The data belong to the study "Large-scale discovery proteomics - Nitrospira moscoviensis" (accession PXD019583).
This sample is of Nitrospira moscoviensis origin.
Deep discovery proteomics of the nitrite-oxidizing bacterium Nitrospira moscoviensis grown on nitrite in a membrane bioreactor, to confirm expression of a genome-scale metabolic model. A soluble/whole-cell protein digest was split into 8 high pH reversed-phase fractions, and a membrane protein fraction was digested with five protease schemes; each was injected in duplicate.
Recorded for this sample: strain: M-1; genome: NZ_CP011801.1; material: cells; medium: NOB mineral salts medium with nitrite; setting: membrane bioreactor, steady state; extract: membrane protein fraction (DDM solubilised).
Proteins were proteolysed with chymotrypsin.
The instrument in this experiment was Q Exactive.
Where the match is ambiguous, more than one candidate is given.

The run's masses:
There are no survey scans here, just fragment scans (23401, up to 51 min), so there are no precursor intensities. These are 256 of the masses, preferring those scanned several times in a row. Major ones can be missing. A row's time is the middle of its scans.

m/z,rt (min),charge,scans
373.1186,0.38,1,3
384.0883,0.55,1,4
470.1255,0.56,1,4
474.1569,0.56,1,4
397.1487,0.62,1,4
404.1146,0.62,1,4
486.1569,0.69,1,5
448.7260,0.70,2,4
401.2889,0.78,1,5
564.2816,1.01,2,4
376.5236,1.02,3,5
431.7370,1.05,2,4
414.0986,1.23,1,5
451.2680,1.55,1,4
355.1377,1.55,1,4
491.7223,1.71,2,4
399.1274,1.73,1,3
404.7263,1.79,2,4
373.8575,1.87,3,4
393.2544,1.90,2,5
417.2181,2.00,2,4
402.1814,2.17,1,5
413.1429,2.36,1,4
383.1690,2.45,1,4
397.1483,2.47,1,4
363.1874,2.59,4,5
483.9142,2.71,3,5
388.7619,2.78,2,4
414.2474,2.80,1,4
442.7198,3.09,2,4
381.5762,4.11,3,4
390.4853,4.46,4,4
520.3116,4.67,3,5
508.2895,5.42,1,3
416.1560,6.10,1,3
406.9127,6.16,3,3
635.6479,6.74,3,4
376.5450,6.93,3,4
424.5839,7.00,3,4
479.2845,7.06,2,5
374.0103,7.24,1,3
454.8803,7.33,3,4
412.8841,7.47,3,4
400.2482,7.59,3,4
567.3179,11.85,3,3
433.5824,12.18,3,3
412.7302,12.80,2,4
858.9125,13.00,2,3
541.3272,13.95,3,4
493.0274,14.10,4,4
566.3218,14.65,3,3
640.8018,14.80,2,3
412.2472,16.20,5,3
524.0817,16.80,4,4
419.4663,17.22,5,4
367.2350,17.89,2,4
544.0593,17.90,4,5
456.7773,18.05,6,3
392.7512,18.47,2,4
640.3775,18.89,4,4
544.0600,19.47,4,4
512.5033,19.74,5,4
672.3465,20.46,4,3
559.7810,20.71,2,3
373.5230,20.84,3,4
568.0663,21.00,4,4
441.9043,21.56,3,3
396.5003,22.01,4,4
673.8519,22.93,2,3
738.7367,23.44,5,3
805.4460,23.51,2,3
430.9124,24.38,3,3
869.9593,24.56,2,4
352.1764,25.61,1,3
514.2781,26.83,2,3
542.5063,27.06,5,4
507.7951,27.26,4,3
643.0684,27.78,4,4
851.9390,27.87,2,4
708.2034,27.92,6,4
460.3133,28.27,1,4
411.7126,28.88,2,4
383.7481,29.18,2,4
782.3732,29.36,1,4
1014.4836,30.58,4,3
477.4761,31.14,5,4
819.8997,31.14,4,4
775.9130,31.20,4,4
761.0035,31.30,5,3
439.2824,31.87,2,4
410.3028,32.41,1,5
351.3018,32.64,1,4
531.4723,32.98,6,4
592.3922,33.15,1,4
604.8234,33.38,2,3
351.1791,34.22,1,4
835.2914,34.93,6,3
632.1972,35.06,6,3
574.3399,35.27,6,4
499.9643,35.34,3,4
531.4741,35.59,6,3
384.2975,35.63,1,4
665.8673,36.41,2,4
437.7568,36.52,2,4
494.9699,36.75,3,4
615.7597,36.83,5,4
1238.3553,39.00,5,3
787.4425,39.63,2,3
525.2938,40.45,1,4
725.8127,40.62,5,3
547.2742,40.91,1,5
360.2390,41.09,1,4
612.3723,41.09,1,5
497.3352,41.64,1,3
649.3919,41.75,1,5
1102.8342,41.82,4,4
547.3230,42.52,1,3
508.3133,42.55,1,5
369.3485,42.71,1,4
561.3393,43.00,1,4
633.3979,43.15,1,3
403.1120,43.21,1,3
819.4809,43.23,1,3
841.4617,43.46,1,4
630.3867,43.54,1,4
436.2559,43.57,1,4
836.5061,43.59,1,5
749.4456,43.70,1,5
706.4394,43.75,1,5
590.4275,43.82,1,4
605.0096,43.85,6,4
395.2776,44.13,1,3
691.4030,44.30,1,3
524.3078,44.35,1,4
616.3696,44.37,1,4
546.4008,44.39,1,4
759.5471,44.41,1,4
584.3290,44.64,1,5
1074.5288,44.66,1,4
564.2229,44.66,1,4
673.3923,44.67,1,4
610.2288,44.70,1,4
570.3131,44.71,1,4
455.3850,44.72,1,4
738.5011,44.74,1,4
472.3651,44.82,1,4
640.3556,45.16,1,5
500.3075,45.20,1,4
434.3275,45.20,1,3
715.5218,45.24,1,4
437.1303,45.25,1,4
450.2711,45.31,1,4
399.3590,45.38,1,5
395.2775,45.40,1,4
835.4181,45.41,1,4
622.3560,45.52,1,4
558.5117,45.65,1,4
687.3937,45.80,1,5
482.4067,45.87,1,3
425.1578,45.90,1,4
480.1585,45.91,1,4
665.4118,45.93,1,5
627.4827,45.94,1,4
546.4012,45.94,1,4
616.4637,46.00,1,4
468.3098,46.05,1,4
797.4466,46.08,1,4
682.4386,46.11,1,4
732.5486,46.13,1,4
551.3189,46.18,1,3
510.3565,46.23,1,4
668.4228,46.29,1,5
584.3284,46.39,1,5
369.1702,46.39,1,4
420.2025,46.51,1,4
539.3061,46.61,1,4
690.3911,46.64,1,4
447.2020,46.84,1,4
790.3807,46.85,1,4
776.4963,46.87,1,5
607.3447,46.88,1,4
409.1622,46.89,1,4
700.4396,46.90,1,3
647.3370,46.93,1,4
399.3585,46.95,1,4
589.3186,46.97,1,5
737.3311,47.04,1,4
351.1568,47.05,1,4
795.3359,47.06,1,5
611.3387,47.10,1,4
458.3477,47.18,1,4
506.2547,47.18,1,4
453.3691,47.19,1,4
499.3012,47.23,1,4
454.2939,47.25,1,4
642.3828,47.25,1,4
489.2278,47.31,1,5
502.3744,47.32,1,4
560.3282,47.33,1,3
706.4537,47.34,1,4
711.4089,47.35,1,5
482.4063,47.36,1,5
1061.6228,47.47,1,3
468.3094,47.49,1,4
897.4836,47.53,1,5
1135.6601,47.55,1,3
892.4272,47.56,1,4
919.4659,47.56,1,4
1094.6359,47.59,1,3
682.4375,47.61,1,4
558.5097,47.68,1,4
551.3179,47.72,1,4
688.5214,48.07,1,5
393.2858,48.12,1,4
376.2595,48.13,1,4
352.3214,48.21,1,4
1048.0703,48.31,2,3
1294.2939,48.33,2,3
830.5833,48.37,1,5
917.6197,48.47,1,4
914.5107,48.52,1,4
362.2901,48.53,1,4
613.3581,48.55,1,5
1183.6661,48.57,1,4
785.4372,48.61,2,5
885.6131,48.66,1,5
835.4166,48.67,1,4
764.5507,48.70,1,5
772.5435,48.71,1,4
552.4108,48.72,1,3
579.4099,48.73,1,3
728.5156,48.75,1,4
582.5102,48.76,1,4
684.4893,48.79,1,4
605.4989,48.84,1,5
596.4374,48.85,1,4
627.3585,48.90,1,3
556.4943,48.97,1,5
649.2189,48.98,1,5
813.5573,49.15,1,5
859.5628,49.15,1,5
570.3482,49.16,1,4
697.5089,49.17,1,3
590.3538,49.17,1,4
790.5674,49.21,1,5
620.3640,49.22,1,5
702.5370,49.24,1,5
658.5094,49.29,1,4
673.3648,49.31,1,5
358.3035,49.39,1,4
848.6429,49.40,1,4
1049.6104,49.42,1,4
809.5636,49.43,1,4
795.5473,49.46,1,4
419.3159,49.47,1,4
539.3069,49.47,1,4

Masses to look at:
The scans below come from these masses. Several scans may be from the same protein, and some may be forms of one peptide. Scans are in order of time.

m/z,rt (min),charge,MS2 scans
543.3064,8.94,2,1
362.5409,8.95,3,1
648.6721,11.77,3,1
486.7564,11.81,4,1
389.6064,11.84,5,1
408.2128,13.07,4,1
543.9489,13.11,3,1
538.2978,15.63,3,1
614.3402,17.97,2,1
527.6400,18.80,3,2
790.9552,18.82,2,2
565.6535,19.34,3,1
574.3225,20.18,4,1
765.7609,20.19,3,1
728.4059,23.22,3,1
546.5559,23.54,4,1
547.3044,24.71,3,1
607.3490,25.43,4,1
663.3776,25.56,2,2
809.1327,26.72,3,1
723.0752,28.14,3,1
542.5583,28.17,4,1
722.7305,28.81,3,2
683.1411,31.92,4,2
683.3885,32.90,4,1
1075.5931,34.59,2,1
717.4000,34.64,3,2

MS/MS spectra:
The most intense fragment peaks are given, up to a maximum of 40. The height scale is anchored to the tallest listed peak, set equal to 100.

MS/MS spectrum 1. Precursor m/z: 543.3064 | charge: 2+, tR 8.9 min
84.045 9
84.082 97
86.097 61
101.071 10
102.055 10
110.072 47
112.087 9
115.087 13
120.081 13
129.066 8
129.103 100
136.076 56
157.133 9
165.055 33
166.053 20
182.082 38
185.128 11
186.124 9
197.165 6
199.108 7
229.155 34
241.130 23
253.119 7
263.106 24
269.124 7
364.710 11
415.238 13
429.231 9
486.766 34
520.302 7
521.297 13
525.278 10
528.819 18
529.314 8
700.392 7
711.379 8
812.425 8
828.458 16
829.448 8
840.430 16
Assignment: TRQSVREPL
Certainty: 0.99
Not ruled out: none
Explained peaks: imm(E-H2O) = 84.045; imm(L/I) = 86.097; imm(Q) = 101.071; imm(E) = 102.055; imm(R-NH3) = 112.087; y(2) = 229.155; b(2)-NH3 = 241.130; b(6) 2+ = 364.710; b(7) 2+ = 429.231; y(6) = 700.392; b(6)-NH3 = 711.379; y(7) = 828.458; b(7)-NH3 = 840.430

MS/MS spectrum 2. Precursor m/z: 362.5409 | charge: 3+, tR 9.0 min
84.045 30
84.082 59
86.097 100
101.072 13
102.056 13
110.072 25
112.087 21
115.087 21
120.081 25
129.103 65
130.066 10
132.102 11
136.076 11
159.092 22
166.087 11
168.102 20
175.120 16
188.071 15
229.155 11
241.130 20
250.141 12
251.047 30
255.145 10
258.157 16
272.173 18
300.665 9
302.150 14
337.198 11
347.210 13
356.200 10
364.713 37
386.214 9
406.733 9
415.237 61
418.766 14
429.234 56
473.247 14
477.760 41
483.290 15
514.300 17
Same neutral mass as scan 1, in a different charge state and at about the same time. Recurring here: scan 1's b(6) 2+, b(7) 2+ and y(2).
Assignment: TRQSVREPL
Certainty: 0.99
Not ruled out: none
Explained peaks: imm(E-H2O) = 84.045; imm(L/I) = 86.097; imm(Q) = 101.072; imm(E) = 102.056; imm(R-NH3) = 112.087; y(1) = 132.102; y(2) = 229.155; b(2)-NH3 = 241.130; b(2) = 258.157; b(6)-NH3 2+ = 356.200; b(6) 2+ = 364.713; b(3) = 386.214; b(7) 2+ = 429.234; b(4) = 473.247; b(8) 2+ = 477.760; y(4) = 514.300

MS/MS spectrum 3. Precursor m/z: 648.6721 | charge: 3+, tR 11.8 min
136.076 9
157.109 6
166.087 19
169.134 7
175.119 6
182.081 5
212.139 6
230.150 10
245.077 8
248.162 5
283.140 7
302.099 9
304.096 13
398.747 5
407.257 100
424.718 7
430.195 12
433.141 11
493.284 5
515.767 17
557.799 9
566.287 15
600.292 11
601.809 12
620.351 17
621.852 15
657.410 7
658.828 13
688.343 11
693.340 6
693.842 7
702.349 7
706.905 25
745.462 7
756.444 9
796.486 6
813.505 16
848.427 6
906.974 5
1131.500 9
Assignment: MGDEVGIKEGDPVKRTGR
Certainty: 0.99
Not ruled out: none
Explained peaks: y(1)-H2O = 157.109; y(1) = 175.119; internal DE = 245.077; internal GDE = 302.099; b(3) = 304.096; y(7)-NH3 2+ = 398.747; y(7) 2+ = 407.257; internal KEGD = 430.195; b(4) = 433.141; y(9) 2+ = 493.284; y(10) 2+ = 557.799; y(11) 2+ = 621.852; y(13) 2+ = 706.905; y(14) 2+ = 756.444; y(7)-NH3 = 796.486; y(7) = 813.505; b(16)-NH3 2+ = 848.427; y(17) 2+ = 906.974; b(11) = 1131.500

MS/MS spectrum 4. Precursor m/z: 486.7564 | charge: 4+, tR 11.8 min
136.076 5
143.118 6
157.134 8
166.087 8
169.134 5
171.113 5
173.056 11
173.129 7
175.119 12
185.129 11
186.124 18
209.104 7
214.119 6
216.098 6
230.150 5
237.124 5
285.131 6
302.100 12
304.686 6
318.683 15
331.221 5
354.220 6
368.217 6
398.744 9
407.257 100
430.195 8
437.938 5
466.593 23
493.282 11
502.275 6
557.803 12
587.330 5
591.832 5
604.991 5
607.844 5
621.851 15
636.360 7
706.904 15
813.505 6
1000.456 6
Same neutral mass as scan 3, at another charge and at about the same time. The peaks in common include that scan's y(1), y(7), y(7) 2+, y(9) 2+, y(10) 2+, y(11) 2+ and y(13) 2+.
Assignment: MGDEVGIKEGDPVKRTGR
Certainty: 0.90
Not ruled out: none
Explained peaks: internal GI-CO = 143.118; internal GI = 171.113; internal GD = 173.056; y(1) = 175.119; internal GDE = 302.100; y(7)-NH3 2+ = 398.744; y(7) 2+ = 407.257; internal KEGD = 430.195; y(9) 2+ = 493.282; y(10) 2+ = 557.803; y(17) 3+ = 604.991; y(11) 2+ = 621.851; y(13) 2+ = 706.904; y(7) = 813.505

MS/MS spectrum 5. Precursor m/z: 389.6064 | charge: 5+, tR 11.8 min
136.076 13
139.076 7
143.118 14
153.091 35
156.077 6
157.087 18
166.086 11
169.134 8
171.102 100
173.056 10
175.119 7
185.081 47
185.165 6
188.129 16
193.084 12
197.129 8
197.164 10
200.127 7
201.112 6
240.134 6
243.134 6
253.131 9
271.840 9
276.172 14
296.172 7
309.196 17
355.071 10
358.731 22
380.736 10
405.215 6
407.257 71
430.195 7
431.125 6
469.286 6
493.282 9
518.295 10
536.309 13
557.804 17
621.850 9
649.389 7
Same neutral mass as scan 4, in a different charge state and at about the same time. Recurring here: that scan's y(1), y(7) 2+, y(9) 2+, y(10) 2+ and y(11) 2+.
Assignment: MGDEVGIKEGDPVKRTGR
Certainty: 0.90
Not ruled out: none
Explained peaks: y(1) = 175.119; y(7) 3+ = 271.840; y(5) 2+ = 309.196; y(6) 2+ = 358.731; y(7) 2+ = 407.257; internal KEGD = 430.195; y(9) 2+ = 493.282; y(10) 2+ = 557.804; y(11) 2+ = 621.850

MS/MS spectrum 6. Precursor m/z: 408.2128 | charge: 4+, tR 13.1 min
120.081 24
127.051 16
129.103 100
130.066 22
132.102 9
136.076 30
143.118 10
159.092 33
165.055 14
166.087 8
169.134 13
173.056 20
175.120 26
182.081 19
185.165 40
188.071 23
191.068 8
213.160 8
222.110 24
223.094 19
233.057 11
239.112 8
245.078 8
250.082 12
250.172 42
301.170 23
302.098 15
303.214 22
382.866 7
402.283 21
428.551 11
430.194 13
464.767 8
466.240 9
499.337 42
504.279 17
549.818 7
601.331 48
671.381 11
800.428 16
Relative to scan 3, the neutral mass is about 314.17 Da lighter. Recurring here: that scan's y(1). Shifted by that mass, divided by the ion's charge: that scan's y(7) to 499.337 (y(4) here), y(7) 2+ to 250.172 (y(4) 2+ here), y(11) 2+ to 464.767 (y(8) 2+ here), y(13) 2+ to 549.818 (y(10) 2+ here).
Assignment: MGDEVGIKEGDPVKR
Certainty: 0.99
Not ruled out: none
Explained peaks: y(1) = 175.120; y(4) 2+ = 250.172; internal GDE = 302.098; y(2) = 303.214; y(3) = 402.283; internal KEGD = 430.194; y(8) 2+ = 464.767; y(4) = 499.337; y(10) 2+ = 549.818; y(6) = 671.381; y(7) = 800.428

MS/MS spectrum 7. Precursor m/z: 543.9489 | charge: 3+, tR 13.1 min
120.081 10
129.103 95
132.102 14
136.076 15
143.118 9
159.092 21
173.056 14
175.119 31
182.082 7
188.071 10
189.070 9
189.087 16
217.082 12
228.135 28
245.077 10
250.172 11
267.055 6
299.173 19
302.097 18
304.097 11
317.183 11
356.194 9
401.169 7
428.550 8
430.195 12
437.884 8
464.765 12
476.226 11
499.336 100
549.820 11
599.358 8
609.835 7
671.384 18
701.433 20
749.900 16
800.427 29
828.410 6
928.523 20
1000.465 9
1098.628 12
The same neutral mass as scan 6, at another charge and at about the same time. Recurring here: scan 6's y(1), y(4), y(4) 2+, y(6), y(7), y(8) 2+ and y(10) 2+.
Assignment: MGDEVGIKEGDPVKR
Certainty: 0.99
Not ruled out: none
Explained peaks: internal GD = 173.056; y(1) = 175.119; b(2) = 189.070; internal DE-CO = 217.082; internal DE = 245.077; y(4) 2+ = 250.172; y(5)-NH3 2+ = 299.173; internal GDE = 302.097; b(3) = 304.097; internal GDEV = 401.169; internal KEGD = 430.195; y(8) 2+ = 464.765; y(4) = 499.336; y(10) 2+ = 549.820; y(11) 2+ = 599.358; y(6) = 671.384; y(14) 2+ = 749.900; y(7) = 800.427; y(8) = 928.523; y(10) = 1098.628

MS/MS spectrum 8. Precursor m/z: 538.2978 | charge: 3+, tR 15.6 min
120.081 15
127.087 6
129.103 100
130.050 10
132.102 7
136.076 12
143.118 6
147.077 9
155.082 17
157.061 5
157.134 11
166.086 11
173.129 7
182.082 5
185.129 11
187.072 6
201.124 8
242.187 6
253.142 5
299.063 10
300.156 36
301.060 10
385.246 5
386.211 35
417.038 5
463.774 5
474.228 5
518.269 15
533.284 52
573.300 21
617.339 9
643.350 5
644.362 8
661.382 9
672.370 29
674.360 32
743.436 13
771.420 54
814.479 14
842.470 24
Assignment: SSRIEVVAPGVNTRQ
Certainty: 0.99
Not ruled out: none
Explained peaks: y(1)-NH3 = 130.050; y(1) = 147.077; b(2)-H2O = 157.061; y(7) 2+ = 386.211; y(4) = 518.269; b(5) = 573.300; y(5) = 617.339; b(6) = 672.370; y(6) = 674.360; y(7) = 771.420; a(8) = 814.479; b(8) = 842.470

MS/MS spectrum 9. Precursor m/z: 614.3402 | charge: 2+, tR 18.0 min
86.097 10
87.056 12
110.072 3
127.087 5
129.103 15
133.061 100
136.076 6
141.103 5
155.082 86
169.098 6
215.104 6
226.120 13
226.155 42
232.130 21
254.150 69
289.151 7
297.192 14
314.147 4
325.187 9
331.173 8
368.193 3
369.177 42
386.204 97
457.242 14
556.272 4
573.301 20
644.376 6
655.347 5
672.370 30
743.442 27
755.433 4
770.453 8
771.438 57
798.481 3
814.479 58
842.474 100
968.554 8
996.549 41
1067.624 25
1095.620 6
Compared with scan 8, the neutral mass is about 385.21 Da lighter. The peaks in common include scan 8's b(5), b(6) and b(8). Shifted by that mass: scan 8's y(4) to 133.061 (y(1) here), y(5) to 232.130 (y(2) here), y(6) to 289.151 (y(3) here), y(7) to 386.204 (y(4) here).
Assignment: SSRIEVVAPGVN
Certainty: 0.99
Not ruled out: none
Explained peaks: imm(L/I) = 86.097; imm(N) = 87.056; internal PG-CO = 127.087; y(1) = 133.061; internal AP-CO = 141.103; internal PG = 155.082; internal AP = 169.098; y(2)-NH3 = 215.104; internal APG = 226.120; y(2) = 232.130; internal PGV = 254.150; y(3) = 289.151; b(3)-NH3 = 314.147; internal VAPG = 325.187; b(3) = 331.173; y(4)-H2O = 368.193; y(4)-NH3 = 369.177; y(4) = 386.204; y(5) = 457.242; b(5)-NH3 = 556.272; b(5) = 573.301; a(6) = 644.376; b(6)-NH3 = 655.347; b(6) = 672.370; a(7) = 743.442; b(7) = 771.438; a(8) = 814.479; b(8) = 842.474; a(10) = 968.554; b(10) = 996.549; a(11) = 1067.624; b(11) = 1095.620

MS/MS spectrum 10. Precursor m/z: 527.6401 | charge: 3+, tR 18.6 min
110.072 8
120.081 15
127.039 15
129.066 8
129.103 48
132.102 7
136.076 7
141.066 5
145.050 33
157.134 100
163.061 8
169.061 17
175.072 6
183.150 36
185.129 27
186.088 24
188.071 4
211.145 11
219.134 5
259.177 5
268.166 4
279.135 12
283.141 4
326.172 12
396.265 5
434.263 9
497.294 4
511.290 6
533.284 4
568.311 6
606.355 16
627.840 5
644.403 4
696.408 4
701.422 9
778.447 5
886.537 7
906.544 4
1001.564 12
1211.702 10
Assignment: AIGQPIDGKGPIKSSL
Certainty: 0.99
Not ruled out: none
Explained peaks: y(1) = 132.102; a(2) = 157.134; b(2) = 185.129; y(2) = 219.134; internal GPI = 268.166; internal GQP = 283.141; internal PID = 326.172; internal KGPI = 396.265; y(4) = 434.263; internal PIDGK = 511.290; internal PIDGKG = 568.311; y(12) 2+ = 606.355; y(6) = 644.403; y(7) = 701.422; y(9) = 886.537; y(10) = 1001.564; y(12) = 1211.702

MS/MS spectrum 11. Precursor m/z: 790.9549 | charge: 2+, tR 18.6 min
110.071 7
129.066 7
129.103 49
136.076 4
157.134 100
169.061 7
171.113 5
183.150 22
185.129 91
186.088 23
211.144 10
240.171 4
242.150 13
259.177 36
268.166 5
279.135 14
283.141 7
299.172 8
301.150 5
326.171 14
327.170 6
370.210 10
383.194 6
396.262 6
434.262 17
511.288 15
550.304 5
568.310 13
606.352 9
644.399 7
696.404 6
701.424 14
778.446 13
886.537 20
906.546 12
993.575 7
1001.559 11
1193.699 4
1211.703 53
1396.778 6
The same neutral mass as scan 10, at another charge and at about the same time. The peaks in common include that scan's b(2), y(4), y(6), y(7), y(9), y(10), y(12) and y(12) 2+.
Assignment: AIGQPIDGKGPIKSSL
Certainty: 0.99
Not ruled out: none
Explained peaks: a(2) = 157.134; internal IG = 171.113; internal PI-CO = 183.150; b(2) = 185.129; internal GQ = 186.088; internal PI = 211.144; b(3) = 242.150; internal GPI = 268.166; internal GQP = 283.141; internal IGQ = 299.172; internal DGK = 301.150; internal PID = 326.171; b(4) = 370.210; internal PIDG = 383.194; internal KGPI = 396.262; y(4) = 434.262; internal PIDGK = 511.288; internal PIDGKG = 568.310; y(12) 2+ = 606.352; y(6) = 644.399; y(7) = 701.424; y(9) = 886.537; y(10) = 1001.559; y(12)-H2O = 1193.699; y(12) = 1211.703; y(14) = 1396.778

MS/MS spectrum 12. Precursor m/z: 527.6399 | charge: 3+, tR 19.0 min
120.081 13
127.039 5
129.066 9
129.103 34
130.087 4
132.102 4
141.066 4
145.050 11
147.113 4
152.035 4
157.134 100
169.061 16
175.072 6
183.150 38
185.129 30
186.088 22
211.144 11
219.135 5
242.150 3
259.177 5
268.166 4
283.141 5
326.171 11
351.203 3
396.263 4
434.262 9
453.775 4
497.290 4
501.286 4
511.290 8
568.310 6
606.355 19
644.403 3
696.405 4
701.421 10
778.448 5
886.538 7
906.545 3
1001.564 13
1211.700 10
The same precursor as scan 10 and at about the same time. The peaks in common include scan 10's y(2), y(4), y(6), y(7), y(9), y(10), y(12) and y(12) 2+.
Assignment: AIGQPIDGKGPIKSSL
Certainty: 0.99
Not ruled out: none
Explained peaks: y(1) = 132.102; a(2) = 157.134; internal SS = 175.072; internal PI-CO = 183.150; b(2) = 185.129; internal GQ = 186.088; internal PI = 211.144; y(2) = 219.135; b(3) = 242.150; internal GPI = 268.166; internal GQP = 283.141; internal PID = 326.171; internal KGPI = 396.263; y(4) = 434.262; y(10) 2+ = 501.286; internal PIDGK = 511.290; internal PIDGKG = 568.310; y(12) 2+ = 606.355; y(6) = 644.403; y(7) = 701.421; y(9) = 886.538; y(10) = 1001.564; y(12) = 1211.700

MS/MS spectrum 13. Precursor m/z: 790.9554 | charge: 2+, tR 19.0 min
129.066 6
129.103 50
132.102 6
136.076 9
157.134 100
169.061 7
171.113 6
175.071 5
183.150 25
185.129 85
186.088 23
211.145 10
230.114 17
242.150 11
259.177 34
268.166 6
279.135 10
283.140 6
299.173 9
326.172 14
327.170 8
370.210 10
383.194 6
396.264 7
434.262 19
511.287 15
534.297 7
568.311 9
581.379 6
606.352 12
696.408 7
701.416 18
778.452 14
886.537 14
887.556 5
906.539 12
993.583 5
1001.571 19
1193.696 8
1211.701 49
The same precursor as scan 11 and at about the same time. Recurring here: scan 11's b(3), b(4), y(4), y(7), y(9), y(10), y(12) and y(12) 2+.
Assignment: AIGQPIDGKGPIKSSL
Certainty: 0.99
Not ruled out: none
Explained peaks: y(1) = 132.102; a(2) = 157.134; internal IG = 171.113; internal SS = 175.071; internal PI-CO = 183.150; b(2) = 185.129; internal GQ = 186.088; internal PI = 211.145; b(3) = 242.150; internal GPI = 268.166; internal GQP = 283.140; internal IGQ = 299.173; internal PID = 326.172; b(4) = 370.210; internal PIDG = 383.194; internal KGPI = 396.264; y(4) = 434.262; internal PIDGK = 511.287; internal PIDGKG = 568.311; y(12) 2+ = 606.352; y(7) = 701.416; y(9) = 886.537; y(10) = 1001.571; y(12)-H2O = 1193.696; y(12) = 1211.701

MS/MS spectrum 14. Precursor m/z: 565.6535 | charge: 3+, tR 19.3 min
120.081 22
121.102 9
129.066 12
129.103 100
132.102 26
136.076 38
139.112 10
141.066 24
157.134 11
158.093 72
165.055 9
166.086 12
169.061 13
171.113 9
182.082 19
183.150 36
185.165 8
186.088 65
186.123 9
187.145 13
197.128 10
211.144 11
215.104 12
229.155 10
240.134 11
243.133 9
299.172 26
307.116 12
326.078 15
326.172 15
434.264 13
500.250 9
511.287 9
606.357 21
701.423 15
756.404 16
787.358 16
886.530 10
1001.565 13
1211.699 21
Compared with scan 10, this peptide measures about 114.04 Da heavier. Shared peaks include scan 10's y(1), y(4), y(7), y(9), y(10), y(12) and y(12) 2+. Moved by the same mass: that scan's b(2) to 299.172 (b(3) here).
Assignment: NAIGQPIDGKGPIKSSL
Certainty: 0.99
Not ruled out: none
Explained peaks: y(1) = 132.102; a(2) = 158.093; b(2)-NH3 = 169.061; b(2) = 186.088; b(3) = 299.172; internal PID = 326.172; y(4) = 434.264; internal PIDGK = 511.287; y(12) 2+ = 606.357; y(7) = 701.423; y(9) = 886.530; y(10) = 1001.565; y(12) = 1211.699

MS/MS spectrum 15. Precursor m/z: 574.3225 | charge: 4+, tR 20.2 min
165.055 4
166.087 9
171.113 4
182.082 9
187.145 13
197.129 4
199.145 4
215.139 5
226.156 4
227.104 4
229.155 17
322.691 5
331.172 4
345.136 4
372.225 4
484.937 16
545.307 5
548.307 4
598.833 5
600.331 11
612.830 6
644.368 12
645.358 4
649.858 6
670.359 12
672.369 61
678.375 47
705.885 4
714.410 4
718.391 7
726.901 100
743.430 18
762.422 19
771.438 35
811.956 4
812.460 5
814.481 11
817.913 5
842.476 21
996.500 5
Relative to scan 8, this peptide measures about 681.39 Da heavier. Shared peaks include that scan's b(6) and b(8). Shifted by that mass, divided by the ion's charge: that scan's y(7) 2+ to 726.901 (y(13) 2+ here).
Assignment: SSRIEVVAPGVNTRQSVREPL
Certainty: 0.90
Not ruled out: none
Explained peaks: internal VA = 171.113; internal VV = 199.145; internal EP = 227.104; y(2) = 229.155; b(3) = 331.172; y(13) 3+ = 484.937; y(10) 2+ = 600.331; y(11) 2+ = 649.858; b(6) = 672.369; y(12) 2+ = 678.375; y(13)-NH3 2+ = 718.391; y(13) 2+ = 726.901; y(14) 2+ = 762.422; b(7) = 771.438; y(15) 2+ = 811.956; y(15) 2+ isotope = 812.460; a(8) = 814.481; b(8) = 842.476

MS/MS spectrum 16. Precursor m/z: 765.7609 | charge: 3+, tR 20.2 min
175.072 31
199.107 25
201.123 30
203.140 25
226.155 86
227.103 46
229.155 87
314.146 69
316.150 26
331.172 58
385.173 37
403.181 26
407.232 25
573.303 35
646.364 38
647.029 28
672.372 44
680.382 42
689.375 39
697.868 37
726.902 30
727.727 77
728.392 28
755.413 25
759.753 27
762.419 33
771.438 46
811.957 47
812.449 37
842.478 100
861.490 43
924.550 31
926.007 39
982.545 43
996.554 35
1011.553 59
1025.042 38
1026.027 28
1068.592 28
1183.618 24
Assignment: SSRIEVVAPGVNTRQSVREPL picked at isotope +1
Certainty: 0.90
Not ruled out: none
Explained peaks: b(2) = 175.072; internal EP-CO = 199.107; internal EP = 227.103; y(2) = 229.155; b(3)-NH3 = 314.146; b(3) = 331.172; b(5) = 573.303; b(6) = 672.372; y(13) 2+ = 726.902; prec-NH3 3+ = 759.753; y(14) 2+ = 762.419; b(7) = 771.438; y(15) 2+ = 811.957; b(8) = 842.478; y(16) 2+ = 861.490; y(17) 2+ = 926.007; y(18) 2+ = 982.545; b(10) = 996.554; b(19)-NH3 2+ = 1025.042; y(9)-NH3 = 1068.592

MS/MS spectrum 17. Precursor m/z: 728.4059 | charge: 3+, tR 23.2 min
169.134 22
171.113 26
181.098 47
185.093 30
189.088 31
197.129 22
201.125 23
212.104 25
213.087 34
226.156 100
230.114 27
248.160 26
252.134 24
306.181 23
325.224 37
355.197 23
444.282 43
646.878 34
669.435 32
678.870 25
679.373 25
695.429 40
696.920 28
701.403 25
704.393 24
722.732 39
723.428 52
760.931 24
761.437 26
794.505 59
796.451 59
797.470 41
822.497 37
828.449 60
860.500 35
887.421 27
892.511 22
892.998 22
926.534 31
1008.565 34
Assignment: QTGIKAIDAM[Oxidation]IPIGRGQREL
Certainty: 0.60
Not ruled out: something else (prob. 0.40)
Explained peaks: b(2)-H2O = 212.104; b(2)-NH3 = 213.087; b(2) = 230.114; y(12)-CH4SO 2+ = 646.878; y(12) 2+ = 678.870; y(12) 2+ isotope = 679.373; b(14)-H2O 2+ = 704.393; prec-NH3 3+ = 722.732; y(15)-CH4SO 2+ = 796.451; y(15) 2+ = 828.449; y(16)-CH4SO 2+ = 860.500; y(16) 2+ = 892.511; y(9)-NH3 = 1008.565

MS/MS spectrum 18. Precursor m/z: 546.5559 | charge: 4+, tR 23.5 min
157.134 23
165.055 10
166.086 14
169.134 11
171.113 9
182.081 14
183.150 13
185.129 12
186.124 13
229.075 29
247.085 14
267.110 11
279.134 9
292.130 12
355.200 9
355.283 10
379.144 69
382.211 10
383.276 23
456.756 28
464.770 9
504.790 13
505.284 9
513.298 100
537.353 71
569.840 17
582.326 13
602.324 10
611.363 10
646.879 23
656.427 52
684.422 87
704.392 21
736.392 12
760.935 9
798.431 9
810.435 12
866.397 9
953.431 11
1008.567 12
Assignment: QTGIKAIDAM[Oxidation]IPIGRGQREL
Certainty: 0.90
Not ruled out: none
Explained peaks: b(4)-H2O = 382.211; y(8) 2+ = 464.770; y(9)-NH3 2+ = 504.790; y(9) 2+ = 513.298; y(10) 2+ = 569.840; b(6)-NH3 = 582.326; y(5) = 602.324; b(14)-H2O 2+ = 704.392; y(13) 2+ = 736.392; y(7)-NH3 = 798.431; b(8)-NH3 = 810.435; y(9)-NH3 = 1008.567
Probable second peptide in the scan: RLIPGFIAVEHSGGAGKADQY/4 at m/z 547.29, with y(1) = 182.081; b(3) = 383.276; b(5) = 537.353; b(6) = 684.422; y(9) = 866.397; y(10) = 953.431

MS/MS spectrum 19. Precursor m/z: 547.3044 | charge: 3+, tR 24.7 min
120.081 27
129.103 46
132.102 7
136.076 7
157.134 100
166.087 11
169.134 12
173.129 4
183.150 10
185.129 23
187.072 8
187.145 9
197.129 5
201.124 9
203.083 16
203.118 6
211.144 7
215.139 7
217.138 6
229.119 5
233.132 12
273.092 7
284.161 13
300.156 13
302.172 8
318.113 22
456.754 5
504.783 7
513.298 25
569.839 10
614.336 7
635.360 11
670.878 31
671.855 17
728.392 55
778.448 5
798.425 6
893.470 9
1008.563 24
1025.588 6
Assignment: AIDAMIPIGRGQREL
Certainty: 0.90
Not ruled out: none
Explained peaks: y(1) = 132.102; a(2) = 157.134; internal IP-CO = 183.150; b(2) = 185.129; internal DA = 187.072; internal ID-CO = 201.124; internal IP = 211.144; internal ID = 229.119; b(3) = 300.156; internal DAM = 318.113; y(9)-NH3 2+ = 504.783; y(9) 2+ = 513.298; y(10) 2+ = 569.839; y(11) 2+ = 635.360; y(12) 2+ = 670.878; y(13) 2+ = 728.392; y(7)-NH3 = 798.425; y(9)-NH3 = 1008.563; y(9) = 1025.588

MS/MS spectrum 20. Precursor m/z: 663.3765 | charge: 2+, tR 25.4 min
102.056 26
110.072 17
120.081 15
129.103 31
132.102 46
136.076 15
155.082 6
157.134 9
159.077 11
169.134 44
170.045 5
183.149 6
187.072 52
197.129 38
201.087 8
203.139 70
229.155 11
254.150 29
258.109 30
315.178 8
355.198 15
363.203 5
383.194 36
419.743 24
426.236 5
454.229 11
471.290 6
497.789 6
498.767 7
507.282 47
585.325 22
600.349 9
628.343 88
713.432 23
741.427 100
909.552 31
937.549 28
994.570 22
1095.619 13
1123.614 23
Assignment: TGRIAEIPVGEAL
Certainty: 0.99
Not ruled out: none
Explained peaks: imm(E) = 102.056; y(1) = 132.102; b(2) = 159.077; internal PV-CO = 169.134; internal GE = 187.072; internal PV = 197.129; internal AE = 201.087; y(2) = 203.139; internal PVG = 254.150; internal GEA = 258.109; b(3) = 315.178; internal PVGE = 383.194; b(8) 2+ = 419.743; internal PVGEA = 454.229; b(10) 2+ = 497.789; y(6) = 585.325; a(6) = 600.349; b(6) = 628.343; a(7) = 713.432; b(7) = 741.427; a(9) = 909.552; b(9) = 937.549; b(10) = 994.570; a(11) = 1095.619; b(11) = 1123.614

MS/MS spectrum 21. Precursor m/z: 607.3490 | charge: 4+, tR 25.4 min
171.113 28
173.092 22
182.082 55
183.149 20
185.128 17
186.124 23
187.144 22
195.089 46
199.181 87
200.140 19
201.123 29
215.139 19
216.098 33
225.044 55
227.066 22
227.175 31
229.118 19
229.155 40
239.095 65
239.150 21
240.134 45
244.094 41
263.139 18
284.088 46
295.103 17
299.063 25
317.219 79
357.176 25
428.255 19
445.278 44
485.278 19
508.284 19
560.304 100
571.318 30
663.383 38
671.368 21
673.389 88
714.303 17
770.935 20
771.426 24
Assignment: IIGDRQTGKTAIAVDTIIN[Deamidated]QKGL
Certainty: 0.85
Not ruled out: something else (prob. 0.15)
Explained peaks: y(2)-H2O = 171.113; a(2) = 199.181; b(2) = 227.175; y(3) = 317.219; internal IN[Deamidated]Q = 357.176; y(4)-NH3 = 428.255; y(4) = 445.278; b(9) 2+ = 485.278; y(5) = 560.304; b(11) 2+ = 571.318; b(13) 2+ = 663.383; y(6) = 673.389

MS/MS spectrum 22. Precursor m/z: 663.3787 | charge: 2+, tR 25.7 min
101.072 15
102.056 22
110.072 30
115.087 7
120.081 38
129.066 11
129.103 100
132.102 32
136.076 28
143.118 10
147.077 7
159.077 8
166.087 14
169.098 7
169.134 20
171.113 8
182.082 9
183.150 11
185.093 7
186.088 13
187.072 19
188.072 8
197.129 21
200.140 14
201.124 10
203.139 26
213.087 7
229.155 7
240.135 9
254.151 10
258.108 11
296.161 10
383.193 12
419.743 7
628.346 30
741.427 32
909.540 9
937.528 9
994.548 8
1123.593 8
The same precursor as scan 20 and at about the same time. The peaks in common include that scan's b(2), b(6), b(7), b(8) 2+, y(1) and y(2).
Assignment: TGRIAEIPVGEAL
Certainty: 0.99
Not ruled out: none
Explained peaks: imm(E) = 102.056; y(1) = 132.102; b(2) = 159.077; y(2) = 203.139; internal PVG = 254.151; internal GEA = 258.108; internal PVGE = 383.193; b(8) 2+ = 419.743; b(6) = 628.346; b(7) = 741.427

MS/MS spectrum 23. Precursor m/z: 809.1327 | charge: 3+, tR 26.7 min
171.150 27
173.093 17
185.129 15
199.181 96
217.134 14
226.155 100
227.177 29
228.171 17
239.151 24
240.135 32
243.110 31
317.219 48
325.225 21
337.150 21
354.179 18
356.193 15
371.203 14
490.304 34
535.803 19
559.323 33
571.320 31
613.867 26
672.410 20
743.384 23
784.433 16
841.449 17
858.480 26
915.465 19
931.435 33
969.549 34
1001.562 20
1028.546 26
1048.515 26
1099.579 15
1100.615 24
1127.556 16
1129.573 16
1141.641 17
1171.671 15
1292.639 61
Compared with scan 21, the neutral mass is about 0.99 Da lighter. Recurring here: scan 21's b(2), b(11) 2+ and y(3). Moved by the same mass: that scan's y(5) to 559.323, y(6) to 672.410.
Assignment: IIGDRQTGKTAIAVDTIINQKGL
Certainty: 0.99
Not ruled out: none
Explained peaks: a(2) = 199.181; b(2) = 227.177; y(3) = 317.219; internal INQ = 356.193; internal NQK = 371.203; b(10) 2+ = 535.803; y(5) = 559.323; b(11) 2+ = 571.320; y(6) = 672.410; b(7) = 784.433; b(8) = 841.449; b(9) = 969.549; y(9) = 1001.562; y(10) = 1100.615; b(11) = 1141.641; y(11) = 1171.671

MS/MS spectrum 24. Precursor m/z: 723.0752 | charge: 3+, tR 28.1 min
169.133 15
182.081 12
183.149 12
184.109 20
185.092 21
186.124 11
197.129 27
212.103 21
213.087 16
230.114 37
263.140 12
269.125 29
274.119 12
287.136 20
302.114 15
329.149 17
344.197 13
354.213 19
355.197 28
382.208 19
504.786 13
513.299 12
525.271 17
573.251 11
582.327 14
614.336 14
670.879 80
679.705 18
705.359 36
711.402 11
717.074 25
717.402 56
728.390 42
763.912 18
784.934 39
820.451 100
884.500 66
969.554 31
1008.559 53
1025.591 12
Against scan 19, the neutral mass is about 527.31 Da heavier. Shared peaks include that scan's y(9), y(9) 2+, y(12) 2+ and y(13) 2+.
Assignment: QTGIKAIDAMIPIGRGQREL
Certainty: 0.90
Not ruled out: none
Explained peaks: b(2)-H2O = 212.103; b(2)-NH3 = 213.087; b(2) = 230.114; b(3)-H2O = 269.125; b(3) = 287.136; b(4)-H2O = 382.208; y(9)-NH3 2+ = 504.786; y(9) 2+ = 513.299; b(6)-NH3 = 582.327; y(12) 2+ = 670.879; prec-H2O 3+ = 717.074; prec-NH3 3+ = 717.402; y(13) 2+ = 728.390; y(14) 2+ = 784.934; y(15) 2+ = 820.451; y(16) 2+ = 884.500; y(18) 2+ = 969.554; y(9)-NH3 = 1008.559; y(9) = 1025.591

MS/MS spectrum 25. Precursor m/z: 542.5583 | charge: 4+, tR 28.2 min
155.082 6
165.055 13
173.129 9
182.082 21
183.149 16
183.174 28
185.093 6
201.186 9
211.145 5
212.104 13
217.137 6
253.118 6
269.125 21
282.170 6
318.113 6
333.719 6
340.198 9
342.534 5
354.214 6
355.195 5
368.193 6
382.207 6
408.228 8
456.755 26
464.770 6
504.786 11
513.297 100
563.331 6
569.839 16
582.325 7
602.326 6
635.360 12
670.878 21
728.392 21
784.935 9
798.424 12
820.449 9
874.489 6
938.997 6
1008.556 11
Same neutral mass as scan 24, at another charge and at about the same time. Shared peaks include scan 24's y(9) 2+, y(12) 2+, y(13) 2+, y(14) 2+ and y(15) 2+.
Assignment: QTGIKAIDAMIPIGRGQREL
Certainty: 0.99
Not ruled out: none
Explained peaks: internal IP-CO = 183.149; internal IP = 211.145; b(2)-H2O = 212.104; b(3)-H2O = 269.125; internal DAM = 318.113; y(9) 3+ = 342.534; b(4)-H2O = 382.207; y(7) 2+ = 408.228; y(8) 2+ = 464.770; y(9)-NH3 2+ = 504.786; y(9) 2+ = 513.297; y(10) 2+ = 569.839; b(6)-NH3 = 582.325; y(5) = 602.326; y(11) 2+ = 635.360; y(12) 2+ = 670.878; y(13) 2+ = 728.392; y(14) 2+ = 784.935; y(7)-NH3 = 798.424; y(15) 2+ = 820.449; y(9)-NH3 = 1008.556

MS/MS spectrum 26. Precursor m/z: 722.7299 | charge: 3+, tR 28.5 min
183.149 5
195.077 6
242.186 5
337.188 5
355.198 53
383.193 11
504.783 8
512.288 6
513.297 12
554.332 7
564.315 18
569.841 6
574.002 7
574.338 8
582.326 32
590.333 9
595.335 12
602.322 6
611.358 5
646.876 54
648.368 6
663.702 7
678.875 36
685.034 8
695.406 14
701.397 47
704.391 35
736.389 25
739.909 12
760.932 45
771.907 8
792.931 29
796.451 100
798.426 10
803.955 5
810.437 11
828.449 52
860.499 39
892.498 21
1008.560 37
Against scan 18, the neutral mass is about 17.03 Da lighter. Recurring here: scan 18's y(5), y(9) 2+, y(10) 2+ and y(13) 2+.
Assignment: [Gln->pyro-Glu]-QTGIKAIDAM[Oxidation]IPIGRGQREL
Certainty: 0.90
Not ruled out: none
Explained peaks: b(2)-H2O = 195.077; internal IK = 242.186; a(4) = 355.198; b(4) = 383.193; y(9)-NH3 2+ = 504.783; y(9) 2+ = 513.297; a(6) = 554.332; b(6)-H2O = 564.315; y(10) 2+ = 569.841; b(6) = 582.326; y(5) = 602.322; y(12)-CH4SO 2+ = 646.876; y(12) 2+ = 678.875; b(7) = 695.406; prec-CH4SO 3+ = 701.397; y(13)-CH4SO 2+ = 704.391; y(13) 2+ = 736.389; y(14)-CH4SO 2+ = 760.932; y(14) 2+ = 792.931; y(15)-CH4SO 2+ = 796.451; y(7)-NH3 = 798.426; b(8) = 810.437; y(15) 2+ = 828.449; y(16)-CH4SO 2+ = 860.499; y(16) 2+ = 892.498; y(9)-NH3 = 1008.560

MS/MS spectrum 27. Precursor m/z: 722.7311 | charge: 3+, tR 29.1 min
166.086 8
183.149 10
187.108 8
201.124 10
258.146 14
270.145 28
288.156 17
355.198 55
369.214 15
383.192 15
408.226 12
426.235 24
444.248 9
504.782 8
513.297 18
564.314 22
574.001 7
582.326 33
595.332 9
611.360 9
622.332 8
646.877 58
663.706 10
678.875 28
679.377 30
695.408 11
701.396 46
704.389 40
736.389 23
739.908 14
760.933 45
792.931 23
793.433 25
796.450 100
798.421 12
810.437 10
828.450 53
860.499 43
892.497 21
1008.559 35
The same precursor as scan 26. Shared peaks include scan 26's b(7), b(8), y(9) 2+, y(12) 2+, y(13) 2+, y(14) 2+, y(15) 2+ and y(16) 2+.
Assignment: [Gln->pyro-Glu]-QTGIKAIDAM[Oxidation]IPIGRGQREL
Certainty: 0.90
Not ruled out: none
Explained peaks: a(4) = 355.198; b(4) = 383.192; y(7) 2+ = 408.226; y(9)-NH3 2+ = 504.782; y(9) 2+ = 513.297; b(6)-H2O = 564.314; b(6) = 582.326; y(12)-CH4SO 2+ = 646.877; y(12) 2+ = 678.875; y(12) 2+ isotope = 679.377; b(7) = 695.408; prec-CH4SO 3+ = 701.396; y(13)-CH4SO 2+ = 704.389; y(13) 2+ = 736.389; y(14)-CH4SO 2+ = 760.933; y(14) 2+ = 792.931; y(14) 2+ isotope = 793.433; y(15)-CH4SO 2+ = 796.450; y(7)-NH3 = 798.421; b(8) = 810.437; y(15) 2+ = 828.450; y(16)-CH4SO 2+ = 860.499; y(16) 2+ = 892.497; y(9)-NH3 = 1008.559

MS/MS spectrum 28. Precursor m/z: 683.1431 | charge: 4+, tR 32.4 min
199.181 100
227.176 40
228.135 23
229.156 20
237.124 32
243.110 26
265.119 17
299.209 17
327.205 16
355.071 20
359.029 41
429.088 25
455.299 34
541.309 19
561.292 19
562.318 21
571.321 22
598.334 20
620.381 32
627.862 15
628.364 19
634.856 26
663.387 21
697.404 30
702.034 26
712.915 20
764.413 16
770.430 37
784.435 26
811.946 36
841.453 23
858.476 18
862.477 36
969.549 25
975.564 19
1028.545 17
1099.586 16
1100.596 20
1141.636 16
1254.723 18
Assignment: IIGDRQTGKTAIAVDTIINQKGLGVF picked at isotope +1
Certainty: 0.90
Not ruled out: none
Explained peaks: a(2) = 199.181; b(2) = 227.176; internal IN = 228.135; internal NQ = 243.110; internal KGL = 299.209; internal GLGV = 327.205; b(11)-H2O 2+ = 562.318; b(11) 2+ = 571.321; y(6) = 620.381; b(12) 2+ = 627.862; b(12) 2+ isotope = 628.364; b(13) 2+ = 663.387; b(14) 2+ = 712.915; b(15) 2+ = 770.430; b(7) = 784.435; b(16)-H2O 2+ = 811.946; b(8) = 841.453; y(8) = 862.477; b(9) = 969.549; y(9) = 975.564; b(11) = 1141.636; b(12) = 1254.723

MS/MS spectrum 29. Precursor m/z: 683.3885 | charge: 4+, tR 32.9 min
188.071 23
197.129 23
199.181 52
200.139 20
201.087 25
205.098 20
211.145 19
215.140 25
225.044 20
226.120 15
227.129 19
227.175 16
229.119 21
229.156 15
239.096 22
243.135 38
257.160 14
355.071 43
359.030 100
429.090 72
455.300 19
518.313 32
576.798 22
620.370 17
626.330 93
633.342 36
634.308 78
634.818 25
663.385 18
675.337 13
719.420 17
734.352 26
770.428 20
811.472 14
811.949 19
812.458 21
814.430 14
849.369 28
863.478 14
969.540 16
Assignment: IIGDRQTGKTAIAVDTIIN[Deamidated]QKGLGVF picked at isotope +1
Certainty: 0.45
Not ruled out: IIGDRQTGKTAIAVDTIINQ[Deamidated]KGLGVF picked at isotope +1 (prob. 0.15); something else (prob. 0.40)
Explained peaks, taking the likeliest candidate: a(2) = 199.181; b(2) = 227.175; y(6) = 620.370; b(13) 2+ = 663.385; b(15) 2+ = 770.428; b(16)-H2O 2+ = 811.949; b(16)-H2O 2+ isotope = 812.458; y(8) = 863.478; b(9) = 969.540

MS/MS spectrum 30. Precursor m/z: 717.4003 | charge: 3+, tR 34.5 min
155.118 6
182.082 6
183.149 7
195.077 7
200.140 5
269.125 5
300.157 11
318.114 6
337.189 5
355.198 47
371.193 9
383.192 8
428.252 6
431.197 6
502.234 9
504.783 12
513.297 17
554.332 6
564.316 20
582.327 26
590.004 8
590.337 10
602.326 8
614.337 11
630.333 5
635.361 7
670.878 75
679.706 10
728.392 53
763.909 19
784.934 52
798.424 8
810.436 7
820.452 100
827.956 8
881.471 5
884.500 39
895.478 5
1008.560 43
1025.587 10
Compared with scan 26, this peptide measures about 15.99 Da lighter. The peaks in common include that scan's b(4), b(6), b(8), y(5) and y(9) 2+. Moved by the same mass, divided by the ion's charge: scan 26's y(12) 2+ to 670.878, y(13) 2+ to 728.392, y(14) 2+ to 784.934, y(15) 2+ to 820.452, y(16) 2+ to 884.500.
Assignment: [Gln->pyro-Glu]-QTGIKAIDAMIPIGRGQREL
Certainty: 0.90
Not ruled out: none
Explained peaks: b(2)-H2O = 195.077; internal KA = 200.140; internal AID = 300.157; internal DAM = 318.114; a(4) = 355.198; internal AIDA = 371.193; b(4) = 383.192; internal KAID = 428.252; internal IDAM = 431.197; y(9)-NH3 2+ = 504.783; y(9) 2+ = 513.297; a(6) = 554.332; b(6)-H2O = 564.316; b(6) = 582.327; y(5) = 602.326; y(11) 2+ = 635.361; y(12) 2+ = 670.878; y(13) 2+ = 728.392; y(14) 2+ = 784.934; y(7)-NH3 = 798.424; b(8) = 810.436; y(15) 2+ = 820.452; b(9) = 881.471; y(16) 2+ = 884.500; y(9)-NH3 = 1008.560; y(9) = 1025.587

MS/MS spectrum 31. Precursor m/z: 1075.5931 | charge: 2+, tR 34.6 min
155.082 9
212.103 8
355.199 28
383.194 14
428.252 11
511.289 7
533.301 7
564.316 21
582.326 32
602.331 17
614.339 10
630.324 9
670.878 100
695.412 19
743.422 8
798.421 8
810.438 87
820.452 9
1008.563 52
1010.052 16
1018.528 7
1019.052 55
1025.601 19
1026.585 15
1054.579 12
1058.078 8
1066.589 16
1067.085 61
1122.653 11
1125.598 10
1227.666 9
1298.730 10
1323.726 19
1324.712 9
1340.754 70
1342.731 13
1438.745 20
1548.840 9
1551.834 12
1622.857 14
Same neutral mass as scan 30, at another charge and at about the same time. Shared peaks include scan 30's b(4), b(6), b(8), y(5), y(9), y(12) 2+ and y(15) 2+.
Assignment: [Gln->pyro-Glu]-QTGIKAIDAMIPIGRGQREL
Certainty: 0.90
Not ruled out: none
Explained peaks: a(4) = 355.199; b(4) = 383.194; internal KAID = 428.252; b(5) = 511.289; b(6)-H2O = 564.316; b(6) = 582.326; y(5) = 602.331; y(12) 2+ = 670.878; b(7) = 695.412; y(7)-NH3 = 798.421; b(8) = 810.438; y(15) 2+ = 820.452; y(9)-NH3 = 1008.563; b(19) 2+ = 1010.052; y(9) = 1025.601; prec-H2O 2+ = 1066.589; prec-NH3 2+ = 1067.085; b(11) = 1125.598; y(12)-NH3 = 1323.726; y(12) = 1340.754; y(13)-NH3 = 1438.745; b(15) = 1548.840; y(14)-NH3 = 1551.834; y(15)-NH3 = 1622.857

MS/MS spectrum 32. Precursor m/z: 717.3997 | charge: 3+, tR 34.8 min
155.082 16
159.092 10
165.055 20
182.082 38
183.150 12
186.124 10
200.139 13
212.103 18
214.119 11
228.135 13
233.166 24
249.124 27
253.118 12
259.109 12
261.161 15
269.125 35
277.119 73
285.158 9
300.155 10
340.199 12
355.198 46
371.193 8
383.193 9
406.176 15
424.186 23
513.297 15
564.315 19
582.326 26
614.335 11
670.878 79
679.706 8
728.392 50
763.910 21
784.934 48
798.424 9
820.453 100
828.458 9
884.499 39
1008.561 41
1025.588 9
Same precursor as scan 30 and at about the same time. Shared peaks include that scan's b(6), y(9), y(9) 2+, y(12) 2+, y(13) 2+, y(14) 2+, y(15) 2+ and y(16) 2+.
Assignment: [Gln->pyro-Glu]-QTGIKAIDAMIPIGRGQREL
Certainty: 0.90
Not ruled out: none
Explained peaks: internal KA = 200.139; internal AID = 300.155; a(4) = 355.198; internal AIDA = 371.193; b(4) = 383.193; y(9) 2+ = 513.297; b(6)-H2O = 564.315; b(6) = 582.326; y(12) 2+ = 670.878; y(13) 2+ = 728.392; y(14) 2+ = 784.934; y(7)-NH3 = 798.424; y(15) 2+ = 820.453; y(16) 2+ = 884.499; y(9)-NH3 = 1008.561; y(9) = 1025.588

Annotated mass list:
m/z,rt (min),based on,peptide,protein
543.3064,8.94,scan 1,TRQSVREPL,atpA
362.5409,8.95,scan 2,TRQSVREPL,atpA
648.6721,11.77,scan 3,MGDEVGIKEGDPVKRTGR,atpA
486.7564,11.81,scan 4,MGDEVGIKEGDPVKRTGR,atpA
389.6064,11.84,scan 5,MGDEVGIKEGDPVKRTGR,atpA
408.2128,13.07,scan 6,MGDEVGIKEGDPVKR,atpA
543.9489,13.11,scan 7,MGDEVGIKEGDPVKR,atpA
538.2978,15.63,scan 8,SSRIEVVAPGVNTRQ,atpA
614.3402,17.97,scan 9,SSRIEVVAPGVN,atpA
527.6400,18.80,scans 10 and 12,AIGQPIDGKGPIKSSL,atpA
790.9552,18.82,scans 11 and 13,AIGQPIDGKGPIKSSL,atpA
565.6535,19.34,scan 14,NAIGQPIDGKGPIKSSL,atpA
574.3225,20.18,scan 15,SSRIEVVAPGVNTRQSVREPL,atpA
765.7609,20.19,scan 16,SSRIEVVAPGVNTRQSVREPL picked at isotope +1,atpA
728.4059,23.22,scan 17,QTGIKAIDAM[Oxidation]IPIGRGQREL (uncertain),"atpA, if the peptide is right"
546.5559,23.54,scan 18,QTGIKAIDAM[Oxidation]IPIGRGQREL,atpA
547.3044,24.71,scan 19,AIDAMIPIGRGQREL,atpA
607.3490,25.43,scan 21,IIGDRQTGKTAIAVDTIIN[Deamidated]QKGL,atpA
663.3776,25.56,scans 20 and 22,TGRIAEIPVGEAL,atpA
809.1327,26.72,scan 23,IIGDRQTGKTAIAVDTIINQKGL,atpA
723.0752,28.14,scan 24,QTGIKAIDAMIPIGRGQREL,atpA
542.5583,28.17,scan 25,QTGIKAIDAMIPIGRGQREL,atpA
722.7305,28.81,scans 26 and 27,[Gln->pyro-Glu]-QTGIKAIDAM[Oxidation]IPIGRGQREL,atpA
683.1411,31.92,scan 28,IIGDRQTGKTAIAVDTIINQKGLGVF picked at isotope +1,atpA
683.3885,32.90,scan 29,IIGDRQTGKTAIAVDTIIN[Deamidated]QKGLGVF picked at isotope +1 (only a guess),"atpA, if the peptide is right"
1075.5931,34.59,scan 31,[Gln->pyro-Glu]-QTGIKAIDAMIPIGRGQREL,atpA
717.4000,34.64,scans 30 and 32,[Gln->pyro-Glu]-QTGIKAIDAMIPIGRGQREL,atpA

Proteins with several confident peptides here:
- Scans 1, 2, 3, 4, 5, 6, 7, 8, 9, 10, 11, 12, 13, 14, 15, 16, 18, 19, 20, 21, 22, 23, 24, 25, 26, 27, 28, 30, 31 and 32: 13 peptides of ATP synthase subunit alpha (atpA, A0A0K2G725). These scans cover residues 76-103 and 109-192 of its 505 residues. Scans 17 and 29 may belong here too.